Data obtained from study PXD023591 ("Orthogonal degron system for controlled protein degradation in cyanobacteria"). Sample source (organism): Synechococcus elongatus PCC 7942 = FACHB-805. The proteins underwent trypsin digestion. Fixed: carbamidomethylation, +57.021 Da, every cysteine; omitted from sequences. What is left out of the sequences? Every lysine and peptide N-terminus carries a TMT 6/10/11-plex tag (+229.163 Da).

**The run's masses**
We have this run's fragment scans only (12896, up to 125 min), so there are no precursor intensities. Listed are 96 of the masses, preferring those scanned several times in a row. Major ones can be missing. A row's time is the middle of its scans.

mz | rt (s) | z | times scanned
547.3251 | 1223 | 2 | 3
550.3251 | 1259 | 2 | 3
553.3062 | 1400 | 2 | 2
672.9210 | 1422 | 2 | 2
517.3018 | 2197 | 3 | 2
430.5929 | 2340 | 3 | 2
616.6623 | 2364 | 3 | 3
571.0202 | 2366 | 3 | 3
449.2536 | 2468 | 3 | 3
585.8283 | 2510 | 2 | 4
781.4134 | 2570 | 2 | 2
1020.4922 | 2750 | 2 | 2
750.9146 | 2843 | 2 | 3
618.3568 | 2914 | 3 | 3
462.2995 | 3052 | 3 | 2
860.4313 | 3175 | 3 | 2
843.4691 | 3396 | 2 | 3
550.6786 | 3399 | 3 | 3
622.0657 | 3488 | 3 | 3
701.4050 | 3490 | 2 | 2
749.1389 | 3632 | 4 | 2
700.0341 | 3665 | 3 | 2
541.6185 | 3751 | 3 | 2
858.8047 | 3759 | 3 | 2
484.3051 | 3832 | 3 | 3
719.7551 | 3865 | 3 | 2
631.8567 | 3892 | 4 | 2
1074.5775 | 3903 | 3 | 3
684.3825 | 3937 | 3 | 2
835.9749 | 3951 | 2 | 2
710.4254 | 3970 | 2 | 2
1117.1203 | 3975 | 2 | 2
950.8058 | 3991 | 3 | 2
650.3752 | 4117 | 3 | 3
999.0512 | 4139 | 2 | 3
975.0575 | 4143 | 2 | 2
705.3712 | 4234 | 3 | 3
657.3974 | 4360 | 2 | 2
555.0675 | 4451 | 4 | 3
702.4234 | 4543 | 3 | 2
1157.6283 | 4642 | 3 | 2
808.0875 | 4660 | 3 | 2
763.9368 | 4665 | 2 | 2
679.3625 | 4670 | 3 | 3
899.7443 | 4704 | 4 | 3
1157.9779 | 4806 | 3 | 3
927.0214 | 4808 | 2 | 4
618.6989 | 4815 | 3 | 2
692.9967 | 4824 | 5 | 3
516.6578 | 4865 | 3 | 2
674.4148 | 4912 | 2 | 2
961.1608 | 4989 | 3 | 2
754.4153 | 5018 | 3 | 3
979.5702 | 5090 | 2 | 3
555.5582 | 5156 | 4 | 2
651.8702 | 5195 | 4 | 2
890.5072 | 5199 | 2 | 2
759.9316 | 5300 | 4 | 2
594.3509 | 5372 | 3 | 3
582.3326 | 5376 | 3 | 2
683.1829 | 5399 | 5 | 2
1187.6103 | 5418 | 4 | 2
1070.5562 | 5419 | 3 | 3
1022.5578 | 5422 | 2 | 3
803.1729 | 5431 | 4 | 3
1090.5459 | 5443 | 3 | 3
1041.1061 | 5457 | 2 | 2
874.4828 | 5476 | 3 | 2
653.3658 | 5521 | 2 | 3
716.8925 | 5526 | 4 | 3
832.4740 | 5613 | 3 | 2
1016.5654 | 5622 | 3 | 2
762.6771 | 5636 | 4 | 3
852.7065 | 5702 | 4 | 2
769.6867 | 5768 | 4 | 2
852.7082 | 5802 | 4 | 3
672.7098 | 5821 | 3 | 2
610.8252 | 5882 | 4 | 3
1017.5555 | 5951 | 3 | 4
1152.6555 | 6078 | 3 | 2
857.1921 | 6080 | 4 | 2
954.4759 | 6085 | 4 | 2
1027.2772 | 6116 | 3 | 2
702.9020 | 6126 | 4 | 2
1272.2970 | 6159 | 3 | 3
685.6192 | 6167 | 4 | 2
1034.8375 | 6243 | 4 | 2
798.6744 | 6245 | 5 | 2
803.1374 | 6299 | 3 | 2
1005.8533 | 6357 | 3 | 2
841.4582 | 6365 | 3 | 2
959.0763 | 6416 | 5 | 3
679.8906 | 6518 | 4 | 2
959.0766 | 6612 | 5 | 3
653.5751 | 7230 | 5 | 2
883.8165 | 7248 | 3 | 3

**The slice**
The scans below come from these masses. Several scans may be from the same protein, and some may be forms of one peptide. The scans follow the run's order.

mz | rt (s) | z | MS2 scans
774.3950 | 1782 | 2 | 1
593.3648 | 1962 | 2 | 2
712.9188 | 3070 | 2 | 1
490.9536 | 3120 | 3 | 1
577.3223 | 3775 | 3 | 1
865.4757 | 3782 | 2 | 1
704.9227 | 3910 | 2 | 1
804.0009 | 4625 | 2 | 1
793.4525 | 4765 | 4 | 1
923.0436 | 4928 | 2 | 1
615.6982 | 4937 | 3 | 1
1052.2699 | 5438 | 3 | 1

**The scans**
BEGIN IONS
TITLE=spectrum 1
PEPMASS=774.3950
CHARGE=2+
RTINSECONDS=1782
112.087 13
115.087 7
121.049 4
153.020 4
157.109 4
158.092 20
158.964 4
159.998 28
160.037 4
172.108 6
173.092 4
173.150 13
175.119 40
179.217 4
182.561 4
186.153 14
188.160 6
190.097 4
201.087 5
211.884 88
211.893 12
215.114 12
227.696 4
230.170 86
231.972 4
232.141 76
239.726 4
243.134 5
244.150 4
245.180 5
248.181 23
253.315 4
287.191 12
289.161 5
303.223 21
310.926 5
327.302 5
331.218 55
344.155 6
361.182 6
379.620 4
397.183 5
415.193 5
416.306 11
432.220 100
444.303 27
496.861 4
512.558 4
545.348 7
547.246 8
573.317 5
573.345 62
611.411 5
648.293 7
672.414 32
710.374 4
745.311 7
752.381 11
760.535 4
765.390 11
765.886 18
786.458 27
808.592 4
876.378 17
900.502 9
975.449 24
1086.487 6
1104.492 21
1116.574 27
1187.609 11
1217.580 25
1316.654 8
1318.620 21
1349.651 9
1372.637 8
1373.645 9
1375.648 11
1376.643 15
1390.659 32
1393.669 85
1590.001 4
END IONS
Candidates, best first:
1. TIEVNNTDAEGR: secure, 99%
Source protein: Probable cytosol aminopeptidase (pepA, O06865)
Annotation:
immonium R-NH3: 112.087
y1-H2O+: 157.109
y1-NH3+: 158.092
int AE-CO: 173.092
y1+: 175.119
int AE: 201.087
y2-NH3+: 215.114
intact tag: 230.170
y2+: 232.141
int IE: 243.134
a1+: 303.223
b1+: 331.218
y3-NH3+: 344.155
y3+: 361.182
y4-NH3+: 415.193
a2+: 416.306
y4+: 432.220
b2+: 444.303
a3+: 545.348
y5+: 547.246
b3+: 573.345
y6+: 648.293
b4+: 672.414
y7-NH3+: 745.311
p-H2O++: 765.390
p-NH3++: 765.886
b5+: 786.458
y8+: 876.378
b6+: 900.502
y9+: 975.449
y10-H2O+: 1086.487
y10+: 1104.492
b8+: 1116.574
b9+: 1187.609
y11+: 1217.580
b10+: 1316.654

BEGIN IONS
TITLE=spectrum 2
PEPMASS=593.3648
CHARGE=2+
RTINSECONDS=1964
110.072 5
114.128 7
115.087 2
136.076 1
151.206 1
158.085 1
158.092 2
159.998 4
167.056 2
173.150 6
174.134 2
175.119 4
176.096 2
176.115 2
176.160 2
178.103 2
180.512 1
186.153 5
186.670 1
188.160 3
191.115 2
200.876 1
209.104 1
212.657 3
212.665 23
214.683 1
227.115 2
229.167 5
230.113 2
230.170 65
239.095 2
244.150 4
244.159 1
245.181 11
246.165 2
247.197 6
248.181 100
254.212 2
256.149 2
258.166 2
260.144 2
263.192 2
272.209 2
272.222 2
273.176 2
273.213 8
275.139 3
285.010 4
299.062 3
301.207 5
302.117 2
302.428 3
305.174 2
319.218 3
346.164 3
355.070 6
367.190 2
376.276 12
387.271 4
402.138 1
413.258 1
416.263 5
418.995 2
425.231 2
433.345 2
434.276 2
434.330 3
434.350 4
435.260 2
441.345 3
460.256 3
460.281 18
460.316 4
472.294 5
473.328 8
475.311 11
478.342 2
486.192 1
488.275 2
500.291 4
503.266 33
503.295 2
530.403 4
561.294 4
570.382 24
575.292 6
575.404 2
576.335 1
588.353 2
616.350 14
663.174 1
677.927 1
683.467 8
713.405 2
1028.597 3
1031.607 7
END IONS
Candidates, best first:
1. ASDLPPK: secure, 99%
Source protein: Probable cytosol aminopeptidase (pepA, O06865)
Annotation:
intact tag: 230.170
a1+: 273.213
b1+: 301.207
y1+: 376.276
y2+: 473.328
b3+: 503.266
y3+: 570.382
a4+: 588.353
b4+: 616.350
y4+: 683.467
b5+: 713.405

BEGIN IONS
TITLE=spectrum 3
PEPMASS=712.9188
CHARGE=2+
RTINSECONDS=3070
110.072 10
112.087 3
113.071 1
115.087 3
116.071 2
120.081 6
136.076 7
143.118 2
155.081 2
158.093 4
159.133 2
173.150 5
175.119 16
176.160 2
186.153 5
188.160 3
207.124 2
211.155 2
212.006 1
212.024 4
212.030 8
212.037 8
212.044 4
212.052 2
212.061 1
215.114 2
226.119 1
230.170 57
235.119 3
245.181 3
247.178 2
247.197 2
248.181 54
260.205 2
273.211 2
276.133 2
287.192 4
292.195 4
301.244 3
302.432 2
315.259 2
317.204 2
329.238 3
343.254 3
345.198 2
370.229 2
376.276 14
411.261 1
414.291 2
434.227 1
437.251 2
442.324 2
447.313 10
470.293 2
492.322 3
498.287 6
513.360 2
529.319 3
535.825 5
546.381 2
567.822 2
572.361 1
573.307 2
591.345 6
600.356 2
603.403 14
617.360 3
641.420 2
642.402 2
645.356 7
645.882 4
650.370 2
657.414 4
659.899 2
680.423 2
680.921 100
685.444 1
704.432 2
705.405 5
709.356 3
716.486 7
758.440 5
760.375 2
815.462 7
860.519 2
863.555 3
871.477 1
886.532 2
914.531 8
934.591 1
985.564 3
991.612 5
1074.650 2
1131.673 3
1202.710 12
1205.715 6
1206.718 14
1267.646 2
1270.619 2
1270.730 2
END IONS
Candidates, best first:
1. GM(ox)GAFLGVAK: probable, 90%
Source protein: Probable cytosol aminopeptidase (pepA, O06865)
Annotation:
immonium F: 120.081
intact tag: 230.170
b1+: 287.192
b2-CH4SO+: 370.229
y1+: 376.276
b2+: 434.227
y2+: 447.313
b4-CH4SO+: 498.287
y3+: 546.381
y4+: 603.403
b5-CH4SO+: 645.356
p-CH4SO++: 680.921
b5+: 709.356
y5+: 716.486
b6-CH4SO+: 758.440
b7-CH4SO+: 815.462
y6+: 863.555
b8-CH4SO+: 914.531
y7+: 934.591
b9-CH4SO+: 985.564
y8+: 991.612
y9-CH4SO+: 1074.650

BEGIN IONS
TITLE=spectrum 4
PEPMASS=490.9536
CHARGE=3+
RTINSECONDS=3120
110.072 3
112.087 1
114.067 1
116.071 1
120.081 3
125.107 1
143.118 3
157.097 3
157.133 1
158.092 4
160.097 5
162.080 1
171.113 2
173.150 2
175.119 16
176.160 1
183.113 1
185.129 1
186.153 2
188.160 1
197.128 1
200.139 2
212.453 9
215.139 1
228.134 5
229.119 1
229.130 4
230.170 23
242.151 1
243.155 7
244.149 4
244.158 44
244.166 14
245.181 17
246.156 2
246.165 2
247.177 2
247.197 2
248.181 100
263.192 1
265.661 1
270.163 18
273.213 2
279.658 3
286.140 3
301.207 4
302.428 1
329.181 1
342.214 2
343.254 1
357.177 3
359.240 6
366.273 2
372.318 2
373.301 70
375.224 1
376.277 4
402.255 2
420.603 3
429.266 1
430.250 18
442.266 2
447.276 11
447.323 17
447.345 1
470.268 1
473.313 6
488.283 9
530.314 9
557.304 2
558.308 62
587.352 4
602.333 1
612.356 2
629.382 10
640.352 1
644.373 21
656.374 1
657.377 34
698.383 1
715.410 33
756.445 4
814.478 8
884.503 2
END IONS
Candidates, best first:
1. AEQVVAGVELAR: secure, 99%
Source protein: Probable cytosol aminopeptidase (pepA, O06865)
Annotation:
immonium R-NH3: 112.087
y1-NH3+: 158.092
y1+: 175.119
int VAG: 228.134
y2-NH3+: 229.130
intact tag: 230.170
y2+: 246.156
a1+: 273.213
int GVE: 286.140
b1+: 301.207
y3-NH3+: 342.214
int EQV: 357.177
y3+: 359.240
a2+: 402.255
b2+: 430.250
y4-H2O+: 470.268
y4+: 488.283
a3+: 530.314
b3+: 558.308
y5+: 587.352
a4+: 629.382
b4-NH3+: 640.352
y6+: 644.373
b4+: 657.377
y7-NH3+: 698.383
y7+: 715.410
b5+: 756.445
y8+: 814.478
b7+: 884.503

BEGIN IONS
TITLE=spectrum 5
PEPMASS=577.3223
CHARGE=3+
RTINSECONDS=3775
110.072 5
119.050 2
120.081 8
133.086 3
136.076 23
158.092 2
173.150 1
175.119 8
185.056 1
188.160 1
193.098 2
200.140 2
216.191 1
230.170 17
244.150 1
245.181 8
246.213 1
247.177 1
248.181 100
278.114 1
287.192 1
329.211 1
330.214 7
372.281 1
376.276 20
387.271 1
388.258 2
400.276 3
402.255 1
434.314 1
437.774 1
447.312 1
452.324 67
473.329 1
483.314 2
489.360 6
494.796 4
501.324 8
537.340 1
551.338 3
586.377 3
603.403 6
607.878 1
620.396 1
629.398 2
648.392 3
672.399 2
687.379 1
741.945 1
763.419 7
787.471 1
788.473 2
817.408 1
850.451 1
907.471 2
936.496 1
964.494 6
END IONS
Candidates, best first:
1. GLTFDSGGYNIK: secure, 99%
Source protein: Probable cytosol aminopeptidase (pepA, O06865)
Annotation:
immonium F: 120.081
immonium Y: 136.076
intact tag: 230.170
y2++: 245.181
int GGY: 278.114
b1+: 287.192
a2+: 372.281
y1+: 376.276
b2+: 400.276
a3+: 473.329
b3-H2O+: 483.314
y2+: 489.360
b3+: 501.324
y3-NH3+: 586.377
y3+: 603.403
a4+: 620.396
b4+: 648.392
b5+: 763.419
b6+: 850.451
b7+: 907.471
a8+: 936.496
b8+: 964.494

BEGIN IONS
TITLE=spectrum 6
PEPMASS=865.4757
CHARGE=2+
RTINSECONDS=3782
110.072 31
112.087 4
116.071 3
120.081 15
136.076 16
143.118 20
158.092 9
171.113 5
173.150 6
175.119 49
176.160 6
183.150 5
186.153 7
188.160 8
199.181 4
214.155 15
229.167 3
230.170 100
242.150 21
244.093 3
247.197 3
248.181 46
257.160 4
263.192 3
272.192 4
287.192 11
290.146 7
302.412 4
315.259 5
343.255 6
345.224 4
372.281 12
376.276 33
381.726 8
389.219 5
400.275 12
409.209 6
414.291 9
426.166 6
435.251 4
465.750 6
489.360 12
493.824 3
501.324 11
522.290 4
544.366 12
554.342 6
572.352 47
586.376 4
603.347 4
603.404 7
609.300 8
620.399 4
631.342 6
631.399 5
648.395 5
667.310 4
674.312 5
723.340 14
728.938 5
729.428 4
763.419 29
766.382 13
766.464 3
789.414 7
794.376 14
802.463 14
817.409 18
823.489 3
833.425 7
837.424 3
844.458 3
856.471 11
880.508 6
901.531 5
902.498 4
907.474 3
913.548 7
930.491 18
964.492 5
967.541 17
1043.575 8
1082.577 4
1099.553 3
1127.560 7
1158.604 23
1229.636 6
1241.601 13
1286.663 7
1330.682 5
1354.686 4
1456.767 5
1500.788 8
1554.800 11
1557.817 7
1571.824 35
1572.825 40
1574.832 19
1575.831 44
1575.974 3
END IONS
Same neutral mass as scan 5, at another charge and at about the same time. The peaks in common include that scan's b3+, b4+, b5+, b7+, b8+, y1+, y2+ and y3+.
Candidates, best first:
1. GLTFDSGGYNIK: secure, 99%
Source protein: Probable cytosol aminopeptidase (pepA, O06865)
Annotation:
immonium F: 120.081
immonium Y: 136.076
intact tag: 230.170
b1+: 287.192
a2+: 372.281
y1+: 376.276
b2+: 400.275
y2+: 489.360
b3+: 501.324
y3-NH3+: 586.376
y3+: 603.404
a4+: 620.399
b4+: 648.395
b5+: 763.419
y4+: 766.464
y5+: 823.489
p-H2O++: 856.471
y6+: 880.508
b7+: 907.474
b8+: 964.492
y7+: 967.541
y8+: 1082.577
b9+: 1127.560
y9+: 1229.636
b10+: 1241.601
y10+: 1330.682
b11+: 1354.686

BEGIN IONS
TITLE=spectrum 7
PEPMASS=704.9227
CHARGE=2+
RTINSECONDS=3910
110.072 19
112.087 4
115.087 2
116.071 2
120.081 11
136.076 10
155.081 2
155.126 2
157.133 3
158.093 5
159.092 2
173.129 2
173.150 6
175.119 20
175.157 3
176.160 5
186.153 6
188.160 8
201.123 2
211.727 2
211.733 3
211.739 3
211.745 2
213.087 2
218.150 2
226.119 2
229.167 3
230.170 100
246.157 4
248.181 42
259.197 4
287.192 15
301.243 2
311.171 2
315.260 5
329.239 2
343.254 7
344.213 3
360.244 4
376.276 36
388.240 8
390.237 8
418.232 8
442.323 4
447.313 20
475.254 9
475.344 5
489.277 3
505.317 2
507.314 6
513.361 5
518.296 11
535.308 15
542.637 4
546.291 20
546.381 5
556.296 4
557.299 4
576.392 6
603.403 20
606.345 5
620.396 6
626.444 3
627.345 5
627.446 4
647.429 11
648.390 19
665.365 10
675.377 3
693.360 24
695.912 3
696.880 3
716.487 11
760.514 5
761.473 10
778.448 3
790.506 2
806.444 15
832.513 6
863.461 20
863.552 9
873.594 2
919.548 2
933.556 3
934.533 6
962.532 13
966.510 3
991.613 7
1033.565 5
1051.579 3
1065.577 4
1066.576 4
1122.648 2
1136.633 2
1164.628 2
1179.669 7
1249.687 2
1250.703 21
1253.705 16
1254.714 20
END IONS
Compared with scan 3, this peptide measures about 15.99 Da lighter. Recurring here: scan 3's b1+, y1+, y2+, y3+, y4+, y5+, y6+ and y8+. Moved by the same mass: scan 3's b2+ to 418.232, b5+ to 693.360.
Candidates, best first:
1. GMGAFLGVAK: secure, 99%
Source protein: Probable cytosol aminopeptidase (pepA, O06865)
Annotation:
immonium F: 120.081
intact tag: 230.170
a1+: 259.197
b1+: 287.192
y1+: 376.276
a2+: 390.237
b2+: 418.232
y2+: 447.313
b3+: 475.254
a4+: 518.296
b4+: 546.291
y3+: 546.381
y4+: 603.403
a5+: 665.365
b5+: 693.360
p-H2O++: 695.912
y5+: 716.487
a6+: 778.448
b6+: 806.444
b7+: 863.461
y6+: 863.552
a8+: 934.533
b8+: 962.532
y8+: 991.613
b9+: 1033.565
y9+: 1122.648

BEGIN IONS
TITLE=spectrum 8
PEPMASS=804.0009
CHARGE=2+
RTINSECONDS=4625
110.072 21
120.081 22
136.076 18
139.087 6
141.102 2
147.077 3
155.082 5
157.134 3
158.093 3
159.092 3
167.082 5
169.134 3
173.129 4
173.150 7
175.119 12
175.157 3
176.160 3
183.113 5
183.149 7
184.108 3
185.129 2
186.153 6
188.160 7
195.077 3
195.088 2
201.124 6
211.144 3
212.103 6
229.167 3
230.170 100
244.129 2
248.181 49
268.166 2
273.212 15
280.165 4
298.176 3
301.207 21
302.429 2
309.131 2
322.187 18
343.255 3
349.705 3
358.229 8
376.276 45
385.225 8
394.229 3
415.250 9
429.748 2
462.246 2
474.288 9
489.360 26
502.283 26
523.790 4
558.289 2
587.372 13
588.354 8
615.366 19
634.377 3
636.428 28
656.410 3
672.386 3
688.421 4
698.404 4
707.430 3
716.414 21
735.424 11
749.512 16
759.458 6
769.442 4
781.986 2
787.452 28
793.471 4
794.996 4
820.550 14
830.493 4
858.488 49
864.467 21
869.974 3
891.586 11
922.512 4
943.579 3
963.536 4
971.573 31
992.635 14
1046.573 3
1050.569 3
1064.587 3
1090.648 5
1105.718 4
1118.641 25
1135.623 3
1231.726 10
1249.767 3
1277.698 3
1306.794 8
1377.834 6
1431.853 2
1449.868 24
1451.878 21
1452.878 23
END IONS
Candidates, best first:
1. AGGSITAALFLK: secure, 99%
Source protein: Probable cytosol aminopeptidase (pepA, O06865)
Annotation:
immonium F: 120.081
int AL-CO: 157.134
int SI-CO: 173.129
int SI-H2O: 183.113
int AL: 185.129
int SI: 201.124
intact tag: 230.170
int TAA: 244.129
a1+: 273.212
b1+: 301.207
b2+: 358.229
y1+: 376.276
b3+: 415.250
a4+: 474.288
y2+: 489.360
b4+: 502.283
a5+: 587.372
b5+: 615.366
y3+: 636.428
a6+: 688.421
b6-H2O+: 698.404
b6+: 716.414
y4+: 749.512
a7+: 759.458
b7-H2O+: 769.442
b7+: 787.452
p-H2O++: 794.996
y5+: 820.550
a8+: 830.493
b8+: 858.488
y6+: 891.586
a9+: 943.579
b9+: 971.573
y7+: 992.635
a10+: 1090.648
y8+: 1105.718
b10+: 1118.641
b11+: 1231.726
y10+: 1249.767
y11+: 1306.794
Apparently also in the isolation window: LTSGFEVTAYIPGIGHNLQEHSVVM(ox)IR (4+), giving y1+ 175.119, b4+ 588.354, b5+ 735.424, b6+ 864.467, b7+ 963.536, b8+ 1064.587, b9+ 1135.623

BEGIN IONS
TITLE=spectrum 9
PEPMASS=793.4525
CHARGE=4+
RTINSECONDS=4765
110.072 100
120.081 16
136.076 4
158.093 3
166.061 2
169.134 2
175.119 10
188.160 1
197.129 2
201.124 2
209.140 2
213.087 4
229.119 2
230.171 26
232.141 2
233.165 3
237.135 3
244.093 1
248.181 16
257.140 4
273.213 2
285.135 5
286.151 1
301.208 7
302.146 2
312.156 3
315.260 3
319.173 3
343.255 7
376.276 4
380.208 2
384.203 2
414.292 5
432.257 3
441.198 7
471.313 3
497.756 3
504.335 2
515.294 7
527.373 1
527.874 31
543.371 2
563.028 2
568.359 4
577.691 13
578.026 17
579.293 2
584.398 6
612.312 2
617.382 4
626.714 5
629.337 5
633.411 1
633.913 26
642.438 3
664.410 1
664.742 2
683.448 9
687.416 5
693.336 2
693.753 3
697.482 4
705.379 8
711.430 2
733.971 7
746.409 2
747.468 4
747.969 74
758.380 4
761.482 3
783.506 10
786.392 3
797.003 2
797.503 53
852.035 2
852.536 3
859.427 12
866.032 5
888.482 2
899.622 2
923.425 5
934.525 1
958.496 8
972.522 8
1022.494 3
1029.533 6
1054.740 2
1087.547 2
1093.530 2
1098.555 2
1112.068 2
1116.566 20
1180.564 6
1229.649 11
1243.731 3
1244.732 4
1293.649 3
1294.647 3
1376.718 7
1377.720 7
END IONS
Candidates, best first:
1. AIGLIKPDVEVHFISAVTENM(ox)ISGR: secure, 99%
Source protein: Probable cytosol aminopeptidase (pepA, O06865)
Annotation:
immonium H: 110.072
immonium F: 120.081
y1-NH3+: 158.093
y1+: 175.119
int IS: 201.124
int VH-CO: 209.140
int PD: 213.087
int VE: 229.119
intact tag: 230.171
y2+: 232.141
int VH: 237.135
int EN: 244.093
int HF-CO: 257.140
a1+: 273.213
int HF: 285.135
b1+: 301.208
y3-NH3+: 302.146
int PDV: 312.156
y3+: 319.173
int VHF: 384.203
b2+: 414.292
y4+: 432.257
int PDVE: 441.198
b3+: 471.313
y5-CH4SO+: 515.294
b6++: 527.874
b12+++: 577.691
b12+++ M+1: 578.026
y5+: 579.293
b4+: 584.398
b13+++: 626.714
y6-CH4SO+: 629.337
b8++: 633.913
b14+++: 664.410
b14+++ M+1: 664.742
b9++: 683.448
y6+: 693.336
b5+: 697.482
b10++: 747.969
y7-CH4SO+: 758.380
b11++: 797.503
y8-CH4SO+: 859.427
b12++: 866.032
y8+: 923.425
y9-CH4SO+: 958.496
y9+: 1022.494
y10-CH4SO+: 1029.533
b6+: 1054.740
y10+: 1093.530
y11-CH4SO+: 1116.566
y11+: 1180.564
y12-CH4SO+: 1229.649
y12+: 1293.649
y12+ M+1: 1294.647
y13-CH4SO+: 1376.718
y13-CH4SO+ M+1: 1377.720

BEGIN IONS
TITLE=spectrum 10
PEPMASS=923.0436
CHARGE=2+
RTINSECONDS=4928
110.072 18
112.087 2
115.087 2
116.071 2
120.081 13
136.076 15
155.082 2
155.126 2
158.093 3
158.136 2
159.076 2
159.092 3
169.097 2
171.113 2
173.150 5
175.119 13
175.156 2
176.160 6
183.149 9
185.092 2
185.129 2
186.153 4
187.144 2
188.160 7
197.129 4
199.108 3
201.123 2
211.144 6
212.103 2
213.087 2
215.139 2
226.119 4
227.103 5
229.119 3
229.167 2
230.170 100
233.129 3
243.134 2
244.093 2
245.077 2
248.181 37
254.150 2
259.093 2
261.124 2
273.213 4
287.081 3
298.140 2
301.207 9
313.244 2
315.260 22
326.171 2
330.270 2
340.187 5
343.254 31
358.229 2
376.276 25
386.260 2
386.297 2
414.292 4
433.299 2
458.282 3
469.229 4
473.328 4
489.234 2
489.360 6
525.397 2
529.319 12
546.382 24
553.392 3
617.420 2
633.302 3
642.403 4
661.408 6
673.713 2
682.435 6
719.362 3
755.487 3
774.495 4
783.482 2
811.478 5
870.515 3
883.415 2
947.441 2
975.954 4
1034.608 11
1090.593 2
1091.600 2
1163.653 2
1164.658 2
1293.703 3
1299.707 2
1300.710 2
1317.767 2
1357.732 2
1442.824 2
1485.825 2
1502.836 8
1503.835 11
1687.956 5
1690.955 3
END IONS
Candidates, best first:
1. LPLEEPYLDGLK: secure, 99%
Source protein: Probable cytosol aminopeptidase (pepA, O06865)
Annotation:
immonium Y: 136.076
intact tag: 230.170
a1+: 315.260
int PLE: 340.187
b1+: 343.254
y1+: 376.276
int PLEE: 469.229
int PYLD: 489.234
y2+: 489.360
a3+: 525.397
y3+: 546.382
b3+: 553.392
y4+: 661.408
b4+: 682.435
y5+: 774.495
a5+: 783.482
b5+: 811.478
y7+: 1034.608
y8+: 1163.653
y8+ M+1: 1164.658
b9+: 1299.707
b9+ M+1: 1300.710
y11+: 1502.836
y11+ M+1: 1503.835

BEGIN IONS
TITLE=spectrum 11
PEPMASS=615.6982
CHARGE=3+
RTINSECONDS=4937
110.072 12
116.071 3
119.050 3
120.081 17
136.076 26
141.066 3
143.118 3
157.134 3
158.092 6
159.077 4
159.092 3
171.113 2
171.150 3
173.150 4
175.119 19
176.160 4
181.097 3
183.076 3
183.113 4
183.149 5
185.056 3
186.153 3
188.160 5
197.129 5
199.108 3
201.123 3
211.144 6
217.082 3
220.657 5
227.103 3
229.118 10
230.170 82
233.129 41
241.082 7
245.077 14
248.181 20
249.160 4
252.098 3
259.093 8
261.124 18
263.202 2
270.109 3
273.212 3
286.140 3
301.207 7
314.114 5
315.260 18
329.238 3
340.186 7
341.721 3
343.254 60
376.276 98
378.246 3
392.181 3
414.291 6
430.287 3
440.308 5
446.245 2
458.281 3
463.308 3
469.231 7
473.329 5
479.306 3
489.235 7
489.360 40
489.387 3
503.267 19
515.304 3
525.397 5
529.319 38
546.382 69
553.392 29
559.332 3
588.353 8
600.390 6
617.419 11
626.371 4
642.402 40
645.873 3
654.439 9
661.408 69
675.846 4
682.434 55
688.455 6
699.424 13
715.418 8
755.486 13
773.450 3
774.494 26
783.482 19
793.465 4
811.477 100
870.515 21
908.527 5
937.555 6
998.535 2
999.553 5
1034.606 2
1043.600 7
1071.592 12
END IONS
The same neutral mass as scan 10, at another charge and at about the same time. Shared peaks include scan 10's b4+, b5+, y1+, y2+, y3+, y4+, y5+ and y7+.
Candidates, best first:
1. LPLEEPYLDGLK: secure, 99%
Source protein: Probable cytosol aminopeptidase (pepA, O06865)
Annotation:
immonium Y: 136.076
int GL-CO: 143.118
int GL: 171.113
int PL-CO: 183.149
int EP-CO: 199.108
int LD-CO: 201.123
int PL: 211.144
int EP: 227.103
int LD: 229.118
intact tag: 230.170
int PY-CO: 233.129
int EE-H2O: 241.082
int EE: 259.093
int PY: 261.124
int LDG: 286.140
a1+: 315.260
int PLE: 340.186
b1+: 343.254
y1+: 376.276
int YLD: 392.181
b2+: 440.308
int PLEE: 469.231
int PYLD: 489.235
y2+: 489.360
a3+: 525.397
y3+: 546.382
b3+: 553.392
a4+: 654.439
y4+: 661.408
b4+: 682.434
y5+: 774.494
a5+: 783.482
b5-H2O+: 793.465
b5+: 811.477
b6+: 908.527
y6+: 937.555
y7+: 1034.606
a7+: 1043.600
b7+: 1071.592

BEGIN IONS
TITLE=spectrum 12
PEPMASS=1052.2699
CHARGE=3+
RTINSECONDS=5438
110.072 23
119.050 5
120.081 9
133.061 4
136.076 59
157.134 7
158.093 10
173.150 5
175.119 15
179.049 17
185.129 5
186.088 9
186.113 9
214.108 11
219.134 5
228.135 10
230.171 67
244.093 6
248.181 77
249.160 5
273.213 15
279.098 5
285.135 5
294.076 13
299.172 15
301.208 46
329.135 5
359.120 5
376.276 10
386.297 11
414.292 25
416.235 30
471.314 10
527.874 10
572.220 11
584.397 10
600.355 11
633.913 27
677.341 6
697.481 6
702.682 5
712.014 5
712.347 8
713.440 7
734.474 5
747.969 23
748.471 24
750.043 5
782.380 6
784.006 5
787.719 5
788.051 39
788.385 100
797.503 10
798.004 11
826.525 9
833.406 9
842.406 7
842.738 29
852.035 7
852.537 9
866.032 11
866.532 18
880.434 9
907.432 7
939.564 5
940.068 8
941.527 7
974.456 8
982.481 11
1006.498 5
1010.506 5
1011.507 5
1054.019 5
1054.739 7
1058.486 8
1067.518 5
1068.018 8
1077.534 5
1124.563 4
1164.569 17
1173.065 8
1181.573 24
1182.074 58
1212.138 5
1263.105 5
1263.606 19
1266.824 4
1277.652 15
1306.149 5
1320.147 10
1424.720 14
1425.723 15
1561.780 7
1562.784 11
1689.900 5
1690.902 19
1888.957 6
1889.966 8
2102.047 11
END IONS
Against scan 9, this peptide measures about 15.99 Da lighter. The peaks in common include that scan's b5+, b6+, b6++, b8++, b10++, b11++, b12++ and y1+. Moved by the same mass: scan 9's y6+ to 677.341, y8+ to 907.432, y9+ to 1006.498, y10+ to 1077.534, y11+ to 1164.569.
Candidates, best first:
1. AIGLIKPDVEVHFISAVTENMISGR: secure, 99%
Source protein: Probable cytosol aminopeptidase (pepA, O06865)
Annotation:
immonium H: 110.072
immonium F: 120.081
y1-NH3+: 158.093
y1+: 175.119
intact tag: 230.171
a1+: 273.213
b1+: 301.208
a2+: 386.297
b2+: 414.292
b3+: 471.314
b6++: 527.874
b4+: 584.397
b8++: 633.913
y6+: 677.341
b5+: 697.481
b10++: 747.969
b10++ M+1: 748.471
b11++: 797.503
b11++ M+1: 798.004
b12++: 866.032
b12++ M+1: 866.532
y8+: 907.432
b13++: 939.564
b13++ M+1: 940.068
y9+: 1006.498
b6+: 1054.739
y10+: 1077.534
y11+: 1164.569
b8+: 1266.824
y12+: 1277.652
y13+: 1424.720
y13+ M+1: 1425.723
y14+: 1561.780
y14+ M+1: 1562.784
y17+: 1888.957
y17+ M+1: 1889.966

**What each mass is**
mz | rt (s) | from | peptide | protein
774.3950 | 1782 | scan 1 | TIEVNNTDAEGR | pepA
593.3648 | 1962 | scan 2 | ASDLPPK | pepA
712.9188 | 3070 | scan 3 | GM(ox)GAFLGVAK | pepA
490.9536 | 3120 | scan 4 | AEQVVAGVELAR | pepA
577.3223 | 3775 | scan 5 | GLTFDSGGYNIK | pepA
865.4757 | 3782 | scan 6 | GLTFDSGGYNIK | pepA
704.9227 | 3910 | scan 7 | GMGAFLGVAK | pepA
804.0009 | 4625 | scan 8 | AGGSITAALFLK | pepA
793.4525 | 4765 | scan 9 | AIGLIKPDVEVHFISAVTENM(ox)ISGR | pepA
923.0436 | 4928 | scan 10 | LPLEEPYLDGLK | pepA
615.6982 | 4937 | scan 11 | LPLEEPYLDGLK | pepA
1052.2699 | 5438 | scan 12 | AIGLIKPDVEVHFISAVTENMISGR | pepA

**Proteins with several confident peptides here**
- Scans 1, 2, 3, 4, 5, 6, 7, 8, 9, 10, 11 and 12: 8 peptides of Probable cytosol aminopeptidase (pepA, O06865). These scans cover residues 166-177, 219-235, 257-268, 293-317, 332-343, 407-418 and 431-442 of its 486 residues.